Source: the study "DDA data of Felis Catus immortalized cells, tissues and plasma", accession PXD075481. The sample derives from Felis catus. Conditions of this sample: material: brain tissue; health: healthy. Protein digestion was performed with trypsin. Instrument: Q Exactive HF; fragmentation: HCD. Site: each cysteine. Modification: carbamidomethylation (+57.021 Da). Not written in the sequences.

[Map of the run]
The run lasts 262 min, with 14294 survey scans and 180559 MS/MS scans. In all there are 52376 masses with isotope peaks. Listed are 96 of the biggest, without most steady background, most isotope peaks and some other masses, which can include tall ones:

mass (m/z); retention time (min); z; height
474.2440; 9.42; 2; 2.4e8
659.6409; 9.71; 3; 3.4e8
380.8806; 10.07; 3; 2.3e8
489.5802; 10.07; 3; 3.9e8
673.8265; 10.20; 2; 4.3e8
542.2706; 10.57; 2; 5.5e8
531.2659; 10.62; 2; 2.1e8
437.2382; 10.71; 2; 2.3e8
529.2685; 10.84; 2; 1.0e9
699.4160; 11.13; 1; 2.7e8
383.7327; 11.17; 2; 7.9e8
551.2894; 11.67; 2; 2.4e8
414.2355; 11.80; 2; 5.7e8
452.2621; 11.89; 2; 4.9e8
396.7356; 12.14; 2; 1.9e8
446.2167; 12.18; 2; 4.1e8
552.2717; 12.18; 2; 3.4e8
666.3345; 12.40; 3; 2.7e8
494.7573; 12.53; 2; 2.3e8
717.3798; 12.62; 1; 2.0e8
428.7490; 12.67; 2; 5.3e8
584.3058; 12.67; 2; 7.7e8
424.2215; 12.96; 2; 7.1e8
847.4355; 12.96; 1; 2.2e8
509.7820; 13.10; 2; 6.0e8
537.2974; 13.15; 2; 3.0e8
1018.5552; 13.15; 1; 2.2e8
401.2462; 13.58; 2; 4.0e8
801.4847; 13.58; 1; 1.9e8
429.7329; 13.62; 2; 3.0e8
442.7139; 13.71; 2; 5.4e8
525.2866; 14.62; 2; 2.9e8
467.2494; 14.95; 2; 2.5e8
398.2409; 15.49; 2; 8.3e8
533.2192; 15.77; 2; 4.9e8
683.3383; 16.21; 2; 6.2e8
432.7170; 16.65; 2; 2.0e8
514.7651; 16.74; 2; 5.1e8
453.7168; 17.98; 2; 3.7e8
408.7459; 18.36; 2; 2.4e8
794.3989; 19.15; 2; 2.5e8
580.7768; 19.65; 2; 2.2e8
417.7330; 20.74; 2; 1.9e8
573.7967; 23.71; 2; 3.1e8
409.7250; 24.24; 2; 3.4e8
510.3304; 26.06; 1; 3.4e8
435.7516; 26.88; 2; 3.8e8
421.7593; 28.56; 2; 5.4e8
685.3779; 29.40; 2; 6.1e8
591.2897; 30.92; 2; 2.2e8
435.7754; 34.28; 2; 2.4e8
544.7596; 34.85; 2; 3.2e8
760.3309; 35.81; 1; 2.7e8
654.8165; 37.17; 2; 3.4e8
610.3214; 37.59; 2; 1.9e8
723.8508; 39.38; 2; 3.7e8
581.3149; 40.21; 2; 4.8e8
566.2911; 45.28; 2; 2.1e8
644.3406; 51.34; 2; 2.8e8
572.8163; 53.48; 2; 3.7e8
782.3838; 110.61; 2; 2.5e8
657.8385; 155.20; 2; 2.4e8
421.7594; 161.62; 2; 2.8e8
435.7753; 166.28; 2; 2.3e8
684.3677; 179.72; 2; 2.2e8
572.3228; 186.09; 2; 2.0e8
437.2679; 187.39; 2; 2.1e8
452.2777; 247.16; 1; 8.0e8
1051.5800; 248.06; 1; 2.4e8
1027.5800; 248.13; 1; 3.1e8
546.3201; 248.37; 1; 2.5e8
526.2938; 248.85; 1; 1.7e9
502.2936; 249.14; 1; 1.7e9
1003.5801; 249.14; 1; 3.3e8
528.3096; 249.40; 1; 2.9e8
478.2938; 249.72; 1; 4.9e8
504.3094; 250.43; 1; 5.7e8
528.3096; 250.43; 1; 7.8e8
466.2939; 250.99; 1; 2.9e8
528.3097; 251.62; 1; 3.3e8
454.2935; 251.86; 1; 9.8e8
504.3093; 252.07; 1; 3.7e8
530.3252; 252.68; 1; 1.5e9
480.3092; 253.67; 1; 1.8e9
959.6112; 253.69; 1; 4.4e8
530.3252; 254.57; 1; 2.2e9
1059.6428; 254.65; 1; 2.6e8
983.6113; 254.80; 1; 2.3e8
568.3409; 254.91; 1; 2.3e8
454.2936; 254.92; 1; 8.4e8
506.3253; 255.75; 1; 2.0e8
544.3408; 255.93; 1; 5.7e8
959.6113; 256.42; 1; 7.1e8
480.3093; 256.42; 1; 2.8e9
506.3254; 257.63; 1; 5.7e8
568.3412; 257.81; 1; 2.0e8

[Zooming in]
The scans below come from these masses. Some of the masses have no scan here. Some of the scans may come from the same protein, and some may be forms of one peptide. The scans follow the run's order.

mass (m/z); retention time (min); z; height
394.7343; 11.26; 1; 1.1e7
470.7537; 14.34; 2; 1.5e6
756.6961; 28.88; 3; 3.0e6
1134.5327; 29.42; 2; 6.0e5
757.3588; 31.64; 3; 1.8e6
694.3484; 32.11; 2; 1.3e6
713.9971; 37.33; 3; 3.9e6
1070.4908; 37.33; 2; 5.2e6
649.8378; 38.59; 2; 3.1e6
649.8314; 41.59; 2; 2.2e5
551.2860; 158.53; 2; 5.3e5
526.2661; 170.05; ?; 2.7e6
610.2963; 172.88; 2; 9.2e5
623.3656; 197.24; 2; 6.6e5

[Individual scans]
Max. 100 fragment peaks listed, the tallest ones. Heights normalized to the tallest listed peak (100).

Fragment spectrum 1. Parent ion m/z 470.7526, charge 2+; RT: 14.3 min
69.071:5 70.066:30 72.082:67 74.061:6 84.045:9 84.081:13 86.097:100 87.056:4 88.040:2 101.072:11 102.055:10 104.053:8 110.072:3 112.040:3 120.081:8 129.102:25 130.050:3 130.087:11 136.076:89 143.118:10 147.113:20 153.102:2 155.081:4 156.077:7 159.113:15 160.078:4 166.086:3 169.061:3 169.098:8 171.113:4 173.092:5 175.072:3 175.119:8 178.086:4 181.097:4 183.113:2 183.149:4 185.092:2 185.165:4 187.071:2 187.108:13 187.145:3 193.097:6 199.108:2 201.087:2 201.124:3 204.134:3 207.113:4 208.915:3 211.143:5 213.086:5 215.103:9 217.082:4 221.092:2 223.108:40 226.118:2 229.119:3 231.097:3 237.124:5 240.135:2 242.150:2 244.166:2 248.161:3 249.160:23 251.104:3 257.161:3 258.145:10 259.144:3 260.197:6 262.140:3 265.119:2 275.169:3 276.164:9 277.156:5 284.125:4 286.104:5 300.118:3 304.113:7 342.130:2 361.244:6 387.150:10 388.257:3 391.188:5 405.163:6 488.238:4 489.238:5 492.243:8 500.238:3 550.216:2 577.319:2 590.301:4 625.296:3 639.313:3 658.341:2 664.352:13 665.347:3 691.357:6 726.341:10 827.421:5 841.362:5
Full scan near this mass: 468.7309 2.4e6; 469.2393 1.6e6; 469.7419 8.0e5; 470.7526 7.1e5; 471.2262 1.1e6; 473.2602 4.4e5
Fragment matches: y1 = 147.113, y2 = 260.197, y3 = 361.244, y5 = 577.319, y6 = 664.352, y7 = 827.421, b2 = 277.156, y1-18 = 129.102, y1-17 = 130.087, b2-18 = 259.144, a2 = 249.160, internal-SSE-18 = 286.104, internal-SSE = 304.113, internal-SSET = 405.163, Imm-T = 74.061, Imm-E-18 = 84.045, Imm-K-17 = 84.081, Imm-L/I = 86.097, Imm-E = 102.055, Imm-Y = 136.076
Peptide matches:
  IYSSETIK | confident

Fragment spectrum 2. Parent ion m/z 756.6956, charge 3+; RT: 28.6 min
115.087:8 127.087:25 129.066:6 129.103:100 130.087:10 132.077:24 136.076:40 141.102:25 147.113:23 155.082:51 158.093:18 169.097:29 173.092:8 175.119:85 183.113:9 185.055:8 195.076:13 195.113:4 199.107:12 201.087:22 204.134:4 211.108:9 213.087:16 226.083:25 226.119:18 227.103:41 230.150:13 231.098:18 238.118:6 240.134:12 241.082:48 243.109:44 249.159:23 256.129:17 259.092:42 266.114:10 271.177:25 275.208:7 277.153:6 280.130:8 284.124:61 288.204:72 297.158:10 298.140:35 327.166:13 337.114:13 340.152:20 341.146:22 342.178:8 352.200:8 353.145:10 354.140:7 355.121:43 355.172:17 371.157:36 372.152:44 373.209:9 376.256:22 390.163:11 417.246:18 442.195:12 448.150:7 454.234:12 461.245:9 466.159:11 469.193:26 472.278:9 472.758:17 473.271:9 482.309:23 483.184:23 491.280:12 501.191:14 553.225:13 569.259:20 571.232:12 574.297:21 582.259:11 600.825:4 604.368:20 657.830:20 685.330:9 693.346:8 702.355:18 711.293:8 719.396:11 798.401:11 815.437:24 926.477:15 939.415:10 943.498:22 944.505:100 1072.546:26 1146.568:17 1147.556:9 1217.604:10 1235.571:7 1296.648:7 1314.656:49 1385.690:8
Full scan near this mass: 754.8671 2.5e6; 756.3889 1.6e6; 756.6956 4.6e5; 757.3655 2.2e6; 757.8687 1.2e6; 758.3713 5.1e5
Fragment matches: y1 = 147.113, y2 = 275.208, y3 = 376.256, y4 = 491.280, y5 = 604.368, y6 = 719.396, y8 = 944.505, y8^2 = 472.758, y10 = 1146.568, y11 = 1217.604, y12 = 1314.656, y12^2 = 657.830, y13 = 1385.690, y13^2 = 693.346, b2 = 259.092, b4 = 501.191, y1-18 = 129.103, y1-17 = 130.087, y4-18 = 473.271, y12-18 = 1296.648, b2-18 = 241.082, b3-18 = 355.121, b4-18 = 483.184, b5-18 = 582.259, a2 = 231.098, internal-PAS-18 = 238.118, internal-APA = 240.134, internal-PAS = 256.129, internal-GPE-18 = 266.114, internal-PEA-18 = 280.130, internal-GPE = 284.124, internal-PEA = 298.140, internal-APAS = 327.166, internal-DPQ = 341.146, internal-NQV = 342.178, internal-ENQ-18 = 354.140, internal-PASD = 371.157, internal-ENQ = 372.152, internal-PQDLD = 569.259
Peptide matches:
  EENQVGPEAPASDPQDLDTKK | confident

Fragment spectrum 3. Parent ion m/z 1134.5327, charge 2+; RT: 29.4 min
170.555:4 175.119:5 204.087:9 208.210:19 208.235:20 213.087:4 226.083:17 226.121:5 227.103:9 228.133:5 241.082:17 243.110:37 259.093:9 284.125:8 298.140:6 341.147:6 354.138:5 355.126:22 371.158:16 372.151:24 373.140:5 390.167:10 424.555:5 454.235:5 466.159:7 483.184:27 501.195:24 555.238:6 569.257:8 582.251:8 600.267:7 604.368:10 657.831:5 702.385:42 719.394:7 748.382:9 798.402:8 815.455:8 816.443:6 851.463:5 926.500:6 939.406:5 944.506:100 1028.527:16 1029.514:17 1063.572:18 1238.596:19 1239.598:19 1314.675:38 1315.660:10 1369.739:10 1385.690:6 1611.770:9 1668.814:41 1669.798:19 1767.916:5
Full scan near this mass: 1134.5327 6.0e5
The same neutral mass as scan 2, in a different charge state. The peaks in common include scan 2's b2, b4, y5, y6, y8, y12^2 and y13.
Fragment matches: y5 = 604.368, y6 = 719.394, y8 = 944.506, y12^2 = 657.831, y13 = 1385.690, y16 = 1668.814, b2 = 259.093, b3 = 373.140, b4 = 501.195, b5 = 600.267, y8-18 = 926.500, b2-18 = 241.082, b3-18 = 355.126, b4-18 = 483.184, b5-18 = 582.251, internal-DP = 213.087, internal-PQ = 226.121, internal-PE = 227.103, internal-QV = 228.133, internal-NQ = 243.110, internal-GPE = 284.125, internal-PEA = 298.140, internal-DPQ = 341.147, internal-PASD = 371.158, internal-ENQ = 372.151, internal-PQDLD = 569.257
Peptide matches:
  EENQVGPEAPASDPQDLDTKK | confident

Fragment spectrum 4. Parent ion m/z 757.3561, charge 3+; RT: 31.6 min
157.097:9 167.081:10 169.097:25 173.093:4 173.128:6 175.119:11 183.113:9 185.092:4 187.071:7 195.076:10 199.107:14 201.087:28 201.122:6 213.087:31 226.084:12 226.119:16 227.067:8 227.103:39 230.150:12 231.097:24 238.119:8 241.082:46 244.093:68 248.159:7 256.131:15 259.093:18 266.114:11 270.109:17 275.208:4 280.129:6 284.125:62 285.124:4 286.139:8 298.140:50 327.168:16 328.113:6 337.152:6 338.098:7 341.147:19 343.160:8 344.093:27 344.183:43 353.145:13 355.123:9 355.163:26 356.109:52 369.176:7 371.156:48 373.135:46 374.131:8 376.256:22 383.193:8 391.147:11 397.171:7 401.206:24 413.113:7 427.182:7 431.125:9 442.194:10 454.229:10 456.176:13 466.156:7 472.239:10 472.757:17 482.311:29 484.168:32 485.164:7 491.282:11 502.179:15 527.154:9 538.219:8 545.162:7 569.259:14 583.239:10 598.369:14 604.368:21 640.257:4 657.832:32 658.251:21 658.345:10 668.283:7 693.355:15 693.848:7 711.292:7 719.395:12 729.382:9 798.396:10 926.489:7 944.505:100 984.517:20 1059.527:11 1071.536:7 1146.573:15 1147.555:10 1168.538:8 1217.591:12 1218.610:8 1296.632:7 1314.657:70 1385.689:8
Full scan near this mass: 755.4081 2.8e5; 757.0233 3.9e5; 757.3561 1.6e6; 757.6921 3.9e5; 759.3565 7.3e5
Fragment matches: y2 = 275.208, y3 = 376.256, y4 = 491.282, y5 = 604.368, y6 = 719.395, y8 = 944.505, y8^2 = 472.757, y9 = 1059.527, y10 = 1146.573, y12 = 1314.657, y12^2 = 657.832, y13 = 1385.689, y13^2 = 693.355, b2 = 259.093, b3 = 373.135, b4 = 502.179, y8-18 = 926.489, b2-18 = 241.082, b3-18 = 355.123, b3-17 = 356.109, b4-18 = 484.168, b5-18 = 583.239, b6-18 = 640.257, a2 = 231.097, internal-PAS-18 = 238.119, internal-PAS = 256.131, internal-GPE-18 = 266.114, internal-PEA-18 = 280.129, internal-GPE = 284.125, internal-Q(deam)VG = 286.139, internal-PEA = 298.140, internal-APAS = 327.168, internal-DPQ = 341.147, internal-NQ(deam)V = 343.160, internal-GPEA = 355.163, internal-EAPA = 369.176, internal-PASD = 371.156, internal-Q(deam)VGP = 383.193, internal-PQDL = 454.229, internal-DPQD = 456.176, internal-PQDLD = 569.259
Peptide matches:
  EENQ(deam)VGPEAPASDPQDLDTKK via the M+1 peak | tentative
  EEN(deam)QVGPEAPASDPQDLDTKK via the M+1 peak | doubtful

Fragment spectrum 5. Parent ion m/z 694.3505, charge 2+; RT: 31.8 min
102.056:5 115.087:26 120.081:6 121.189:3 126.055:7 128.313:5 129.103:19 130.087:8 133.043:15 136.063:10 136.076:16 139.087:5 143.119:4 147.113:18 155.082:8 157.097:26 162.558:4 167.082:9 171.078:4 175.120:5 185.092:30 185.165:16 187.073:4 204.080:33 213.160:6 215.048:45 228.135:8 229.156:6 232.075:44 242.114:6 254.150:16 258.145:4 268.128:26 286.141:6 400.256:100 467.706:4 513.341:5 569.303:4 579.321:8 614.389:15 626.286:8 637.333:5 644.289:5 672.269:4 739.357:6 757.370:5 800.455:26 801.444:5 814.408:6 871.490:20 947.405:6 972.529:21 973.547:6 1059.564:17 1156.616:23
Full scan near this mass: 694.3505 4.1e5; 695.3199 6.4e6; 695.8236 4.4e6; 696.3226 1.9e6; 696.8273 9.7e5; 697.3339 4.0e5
Fragment matches: y1 = 147.113, y4 = 400.256, y5 = 513.341, y6 = 614.389, y8 = 800.455, y9 = 871.490, y10 = 972.529, y11 = 1059.564, y12 = 1156.616, b2 = 232.075, y1-18 = 129.103, y1-17 = 130.087, y2-17 = 229.156, a2 = 204.080, internal-PG = 155.082, internal-GV = 157.097, internal-PS-18 = 167.082, internal-PS = 185.092, internal-GE = 187.073, internal-PGV = 254.150, internal-PST-18 = 268.128, internal-PST = 286.141, Imm-E = 102.056, Imm-C(cam) = 133.043
Peptide matches:
  ACPSTAGETLPGVK | confident

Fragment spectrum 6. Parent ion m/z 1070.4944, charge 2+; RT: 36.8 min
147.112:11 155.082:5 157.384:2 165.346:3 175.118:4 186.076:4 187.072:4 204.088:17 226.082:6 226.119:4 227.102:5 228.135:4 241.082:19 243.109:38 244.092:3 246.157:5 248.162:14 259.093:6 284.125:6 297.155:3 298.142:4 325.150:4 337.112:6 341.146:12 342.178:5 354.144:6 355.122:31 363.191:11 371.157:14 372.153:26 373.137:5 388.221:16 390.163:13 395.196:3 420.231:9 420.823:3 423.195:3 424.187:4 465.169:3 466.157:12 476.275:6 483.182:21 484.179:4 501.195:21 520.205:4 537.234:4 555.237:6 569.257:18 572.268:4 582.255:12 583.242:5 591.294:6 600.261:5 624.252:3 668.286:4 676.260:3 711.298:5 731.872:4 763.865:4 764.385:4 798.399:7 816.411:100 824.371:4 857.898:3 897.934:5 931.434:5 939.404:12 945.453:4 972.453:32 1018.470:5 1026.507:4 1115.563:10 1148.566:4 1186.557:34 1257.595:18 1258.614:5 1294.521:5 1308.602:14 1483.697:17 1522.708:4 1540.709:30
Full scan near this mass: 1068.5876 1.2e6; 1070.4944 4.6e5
Compared with scan 3, the neutral mass is about 128.08 Da lighter. Recurring here: that scan's b2, b3, b4 and b5. Shifted by that mass: that scan's y8 to 816.411 (y7 here), y13 to 1257.595 (y12 here), y16 to 1540.709 (y15 here).
Fragment matches: y1 = 147.112, y2 = 248.162, y3 = 363.191, y4 = 476.275, y5 = 591.294, y7 = 816.411, y8 = 931.434, y9 = 1018.470, y11 = 1186.557, y12 = 1257.595, y14 = 1483.697, y15 = 1540.709, b2 = 259.093, b3 = 373.137, b4 = 501.195, b5 = 600.261, y7-18 = 798.399, y15-18 = 1522.708, b2-18 = 241.082, b3-18 = 355.122, b4-18 = 483.182, b5-18 = 582.255, b5-17 = 583.242, a5 = 572.268, internal-GP = 155.082, internal-EN-18 = 226.082, internal-PQ = 226.119, internal-PE = 227.102, internal-QV = 228.135, internal-NQ = 243.109, internal-EN = 244.092, internal-GPE = 284.125, internal-PEA = 298.142, internal-DPQ = 341.146, internal-NQV = 342.178, internal-ENQ-18 = 354.144, internal-PASD = 371.157, internal-ENQ = 372.153, internal-PEAP = 395.196, internal-PQDLD = 569.257
Peptide matches:
  EENQVGPEAPASDPQDLDTK | confident

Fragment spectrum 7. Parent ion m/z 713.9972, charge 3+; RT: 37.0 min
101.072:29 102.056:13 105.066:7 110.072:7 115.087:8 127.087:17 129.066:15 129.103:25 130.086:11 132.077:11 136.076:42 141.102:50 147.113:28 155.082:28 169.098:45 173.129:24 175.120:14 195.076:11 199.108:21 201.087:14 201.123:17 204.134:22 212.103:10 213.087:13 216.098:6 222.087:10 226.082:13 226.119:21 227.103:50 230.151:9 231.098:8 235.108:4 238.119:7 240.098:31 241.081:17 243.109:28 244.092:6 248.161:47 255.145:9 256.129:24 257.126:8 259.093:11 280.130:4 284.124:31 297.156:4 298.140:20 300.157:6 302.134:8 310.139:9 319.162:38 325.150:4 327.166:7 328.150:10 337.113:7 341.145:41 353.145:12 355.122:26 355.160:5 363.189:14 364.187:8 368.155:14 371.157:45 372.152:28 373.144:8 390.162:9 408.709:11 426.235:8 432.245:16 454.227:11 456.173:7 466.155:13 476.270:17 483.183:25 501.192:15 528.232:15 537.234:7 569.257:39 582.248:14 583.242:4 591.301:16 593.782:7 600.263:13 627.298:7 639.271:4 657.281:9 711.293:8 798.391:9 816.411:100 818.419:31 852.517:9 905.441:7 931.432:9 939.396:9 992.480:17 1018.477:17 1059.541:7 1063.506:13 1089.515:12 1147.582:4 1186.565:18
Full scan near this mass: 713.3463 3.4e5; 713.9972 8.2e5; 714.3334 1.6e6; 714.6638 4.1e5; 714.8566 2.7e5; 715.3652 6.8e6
Same neutral mass as scan 6, at another charge and at about the same time. The peaks in common include that scan's y2, y3, y4, y5, y7, y8, y9 and y11.
Fragment matches: y1 = 147.113, y2 = 248.161, y3 = 363.189, y4 = 476.270, y5 = 591.301, y7 = 816.411, y7^2 = 408.709, y8 = 931.432, y9 = 1018.477, y10 = 1089.515, y11 = 1186.565, y11^2 = 593.782, b2 = 259.093, b4 = 501.192, b5 = 600.263, b6 = 657.281, y1-18 = 129.103, y1-17 = 130.086, y2-18 = 230.151, y7-18 = 798.391, b2-18 = 241.081, b3-18 = 355.122, b4-18 = 483.183, b5-18 = 582.248, b5-17 = 583.242, b6-18 = 639.271, a1 = 102.056, a2 = 231.098, internal-PAS-18 = 238.119, internal-PAS = 256.129, internal-PEA-18 = 280.130, internal-GPE = 284.124, internal-PEA = 298.140, internal-APAS = 327.166, internal-DPQ = 341.145, internal-GPEA = 355.160, internal-PASD = 371.157, internal-ENQ = 372.152, internal-PQDL = 454.227, internal-DPQD = 456.173, internal-PQDLD = 569.257, Imm-Q = 101.072
Peptide matches:
  EENQVGPEAPASDPQDLDTK | confident

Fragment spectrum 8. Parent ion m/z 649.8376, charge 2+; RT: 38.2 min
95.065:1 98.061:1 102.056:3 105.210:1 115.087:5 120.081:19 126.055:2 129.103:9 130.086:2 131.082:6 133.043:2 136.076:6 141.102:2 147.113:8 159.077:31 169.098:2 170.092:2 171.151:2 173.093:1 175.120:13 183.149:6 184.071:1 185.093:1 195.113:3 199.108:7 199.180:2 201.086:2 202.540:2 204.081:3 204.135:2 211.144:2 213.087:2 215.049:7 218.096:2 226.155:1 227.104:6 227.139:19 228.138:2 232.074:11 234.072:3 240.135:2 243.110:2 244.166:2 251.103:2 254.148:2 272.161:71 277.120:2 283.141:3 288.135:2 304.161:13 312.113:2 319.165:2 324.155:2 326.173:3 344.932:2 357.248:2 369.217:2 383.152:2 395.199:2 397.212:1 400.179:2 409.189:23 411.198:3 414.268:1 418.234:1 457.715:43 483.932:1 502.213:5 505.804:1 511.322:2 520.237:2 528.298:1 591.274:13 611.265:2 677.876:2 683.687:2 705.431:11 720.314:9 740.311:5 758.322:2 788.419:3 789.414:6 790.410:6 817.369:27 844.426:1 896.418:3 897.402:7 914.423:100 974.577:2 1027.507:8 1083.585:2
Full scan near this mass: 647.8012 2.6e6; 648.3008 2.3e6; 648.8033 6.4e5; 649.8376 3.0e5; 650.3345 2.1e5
Fragment matches: y1 = 175.120, y2 = 304.161, y4 = 520.237, y5 = 591.274, y6 = 720.314, y7 = 817.369, y7^2 = 409.189, y8 = 914.423, y8^2 = 457.715, y9 = 1027.507, b2 = 159.077, b3 = 272.161, y7-18^2 = 400.179, y8-18 = 896.418, y8-17 = 897.402, b3-18 = 254.148, a2 = 131.082, a3 = 244.166, internal-EA-28 = 173.093, internal-LP-28 = 183.149, internal-PP = 195.113, internal-PE-28 = 199.108, internal-EA = 201.086, internal-LP = 211.144, internal-PE = 227.104, internal-PPE = 324.155, internal-PPEASE = 611.265, Imm-E = 102.056
Peptide matches:
  SALLPPEASEER | confident

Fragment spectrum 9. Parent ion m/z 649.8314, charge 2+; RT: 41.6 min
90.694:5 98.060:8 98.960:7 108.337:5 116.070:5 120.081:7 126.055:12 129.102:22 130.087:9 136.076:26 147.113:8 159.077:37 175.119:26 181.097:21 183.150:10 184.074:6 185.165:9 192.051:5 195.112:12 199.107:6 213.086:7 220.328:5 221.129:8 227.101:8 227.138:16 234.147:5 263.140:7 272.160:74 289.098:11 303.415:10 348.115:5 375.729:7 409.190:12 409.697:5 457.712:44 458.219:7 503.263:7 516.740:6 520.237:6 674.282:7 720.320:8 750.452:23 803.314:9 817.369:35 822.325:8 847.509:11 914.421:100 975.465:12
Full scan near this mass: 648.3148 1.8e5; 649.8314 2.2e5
Same precursor as scan 8, but 3 min later. The peaks in common include scan 8's b3, y1, y4, y6, y7, y7^2, y8 and y8^2.
Fragment matches: y1 = 175.119, y4 = 520.237, y6 = 720.320, y7 = 817.369, y7^2 = 409.190, y8 = 914.421, y8^2 = 457.712, b2 = 159.077, b3 = 272.160, internal-PP = 195.112, internal-PE-28 = 199.107, internal-PE = 227.101
Peptide matches:
  SALLPPEASEER | confident

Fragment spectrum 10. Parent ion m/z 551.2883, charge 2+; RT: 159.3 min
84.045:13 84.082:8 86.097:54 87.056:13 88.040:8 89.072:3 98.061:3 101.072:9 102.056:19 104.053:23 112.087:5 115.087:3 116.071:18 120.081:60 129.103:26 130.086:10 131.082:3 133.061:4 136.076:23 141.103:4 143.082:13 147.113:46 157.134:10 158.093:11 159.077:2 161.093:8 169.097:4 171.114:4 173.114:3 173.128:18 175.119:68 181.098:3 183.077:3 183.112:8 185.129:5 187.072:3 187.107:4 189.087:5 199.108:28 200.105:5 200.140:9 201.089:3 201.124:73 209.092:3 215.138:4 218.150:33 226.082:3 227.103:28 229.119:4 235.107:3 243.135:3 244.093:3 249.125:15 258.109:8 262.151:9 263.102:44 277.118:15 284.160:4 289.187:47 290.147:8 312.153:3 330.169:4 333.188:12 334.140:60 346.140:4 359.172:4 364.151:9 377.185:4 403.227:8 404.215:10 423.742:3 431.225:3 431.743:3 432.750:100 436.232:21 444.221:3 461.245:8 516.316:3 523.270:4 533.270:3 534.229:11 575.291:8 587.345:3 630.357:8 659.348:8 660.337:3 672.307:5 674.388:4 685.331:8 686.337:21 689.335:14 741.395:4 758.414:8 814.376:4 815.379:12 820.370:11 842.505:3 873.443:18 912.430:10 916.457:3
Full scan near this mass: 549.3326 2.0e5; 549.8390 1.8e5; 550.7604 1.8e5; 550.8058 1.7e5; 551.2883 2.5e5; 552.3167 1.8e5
Fragment matches: y1 = 175.119, y2 = 290.147, y3 = 403.227, y4 = 516.316, y5 = 630.357, y6 = 758.414, y7 = 873.443, b2 = 229.119, y1-17 = 158.093, y6-17 = 741.395, a1 = 88.040, a2 = 201.124, Imm-Q-17 = 84.045, Imm-L/I = 86.097, Imm-N = 87.056, Imm-Q = 101.072, Imm-R-17 = 112.087
Peptide matches:
  DIDQNLIDR | fairly confident

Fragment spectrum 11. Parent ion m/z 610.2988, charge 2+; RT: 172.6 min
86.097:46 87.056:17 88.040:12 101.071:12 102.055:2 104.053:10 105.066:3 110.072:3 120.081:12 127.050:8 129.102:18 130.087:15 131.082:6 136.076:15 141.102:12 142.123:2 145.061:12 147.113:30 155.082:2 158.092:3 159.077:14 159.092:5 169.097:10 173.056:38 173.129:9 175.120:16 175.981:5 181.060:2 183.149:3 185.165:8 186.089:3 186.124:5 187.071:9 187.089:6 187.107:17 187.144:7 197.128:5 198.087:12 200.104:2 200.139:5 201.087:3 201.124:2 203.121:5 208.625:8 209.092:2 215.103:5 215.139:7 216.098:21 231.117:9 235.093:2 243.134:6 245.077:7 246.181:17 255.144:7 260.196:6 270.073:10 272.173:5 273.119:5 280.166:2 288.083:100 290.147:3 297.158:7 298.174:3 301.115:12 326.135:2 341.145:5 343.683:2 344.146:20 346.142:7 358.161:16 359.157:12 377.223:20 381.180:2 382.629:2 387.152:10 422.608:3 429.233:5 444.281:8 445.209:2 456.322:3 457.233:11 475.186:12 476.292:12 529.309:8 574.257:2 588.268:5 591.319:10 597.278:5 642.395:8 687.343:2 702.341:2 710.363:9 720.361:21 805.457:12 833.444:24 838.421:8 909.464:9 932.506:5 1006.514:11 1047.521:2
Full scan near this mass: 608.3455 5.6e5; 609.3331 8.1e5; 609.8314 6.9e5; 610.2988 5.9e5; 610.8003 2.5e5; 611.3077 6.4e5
Fragment matches: y1 = 147.113, y2 = 246.181, y3 = 377.223, y4 = 476.292, y5 = 591.319, y6 = 720.361, y7 = 833.444, y8 = 932.506, b2 = 173.056, b3 = 288.083, b4 = 387.152, y1-18 = 129.102, y1-17 = 130.087, b3-18 = 270.073, a1 = 88.040, a2 = 145.061, a4 = 359.157, internal-DV-28 = 187.107, internal-VM-28 = 203.121, internal-DV = 215.103, internal-IE-28 = 215.139, internal-VM = 231.117, internal-IE = 243.134, internal-ED = 245.077, internal-EDV-18 = 326.135, internal-EDV = 344.146, internal-DVM = 346.142, internal-IED = 358.161, internal-DVMV = 445.209, internal-DVIE = 457.233, internal-EDVM = 475.186, Imm-L/I = 86.097, Imm-E = 102.055, Imm-M = 104.053
Peptide matches:
  DGDVIEDVMVK | confident

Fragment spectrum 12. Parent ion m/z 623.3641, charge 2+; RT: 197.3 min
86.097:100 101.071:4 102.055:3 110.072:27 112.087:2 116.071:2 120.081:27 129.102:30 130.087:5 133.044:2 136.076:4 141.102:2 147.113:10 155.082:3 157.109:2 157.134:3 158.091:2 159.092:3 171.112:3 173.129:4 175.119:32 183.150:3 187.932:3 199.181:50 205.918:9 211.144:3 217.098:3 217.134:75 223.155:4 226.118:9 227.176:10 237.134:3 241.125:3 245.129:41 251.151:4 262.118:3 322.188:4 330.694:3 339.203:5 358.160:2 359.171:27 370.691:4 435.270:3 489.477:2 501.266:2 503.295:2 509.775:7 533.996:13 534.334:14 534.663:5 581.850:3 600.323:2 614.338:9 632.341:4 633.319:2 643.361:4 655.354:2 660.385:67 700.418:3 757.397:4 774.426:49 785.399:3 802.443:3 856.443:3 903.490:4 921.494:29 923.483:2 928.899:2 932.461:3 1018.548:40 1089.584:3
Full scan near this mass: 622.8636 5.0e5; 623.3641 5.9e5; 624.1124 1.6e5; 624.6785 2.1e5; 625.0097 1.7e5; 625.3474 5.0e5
Fragment matches: y1 = 175.119, y2 = 322.188, y3 = 435.270, y5 = 660.385, y5^2 = 330.694, y6 = 774.426, y7 = 921.494, y8 = 1018.548, y8^2 = 509.775, b2 = 227.176, y1-18 = 157.109, y1-17 = 158.091, y5-17 = 643.361, y6-17 = 757.397, y8-17^2 = 501.266, a2 = 199.181, internal-LP-28 = 183.150, internal-LP = 211.144, internal-PF-28 = 217.134, internal-PQ = 226.118, internal-PF = 245.129, internal-FN = 262.118, internal-PQL = 339.203, internal-PFN = 359.171, Imm-L/I = 86.097, Imm-Q = 101.071, Imm-R-17 = 112.087, Imm-F = 120.081
Peptide matches:
  LLPFNPQLFR via the M+1 peak | confident

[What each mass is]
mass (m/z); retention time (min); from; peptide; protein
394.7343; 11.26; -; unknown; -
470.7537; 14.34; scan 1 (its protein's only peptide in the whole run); IYSSETIK; MYO6 (rests on one peptide)
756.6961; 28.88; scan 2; EENQVGPEAPASDPQDLDTKK; PALM
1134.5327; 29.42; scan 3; EENQVGPEAPASDPQDLDTKK; PALM
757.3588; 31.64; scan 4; EENQ(deam)VGPEAPASDPQDLDTKK via the M+1 peak (uncertain); PALM
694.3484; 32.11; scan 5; ACPSTAGETLPGVK; EIF2B4
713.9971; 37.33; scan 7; EENQVGPEAPASDPQDLDTK; PALM
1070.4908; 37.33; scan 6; EENQVGPEAPASDPQDLDTK; PALM
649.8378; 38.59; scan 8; SALLPPEASEER; ENDOD1
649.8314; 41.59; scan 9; SALLPPEASEER; ENDOD1
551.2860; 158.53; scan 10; DIDQNLIDR; LAMC1
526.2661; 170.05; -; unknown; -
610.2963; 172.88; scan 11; DGDVIEDVMVK; ENDOD1
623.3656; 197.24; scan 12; LLPFNPQLFR via the M+1 peak; ENDOD1

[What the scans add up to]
- Scans 2, 3, 4, 6 and 7: 2 peptides of Paralemmin-1 (PALM, A0ABI8A4I3). These scans cover residues 369-389 of its 398 residues.
- Scans 8, 9, 11 and 12: 3 peptides of Endonuclease domain containing 1 (ENDOD1, A0ABI7XBC2). These scans cover residues 242-252, 257-266 and 313-324 of its 500 residues.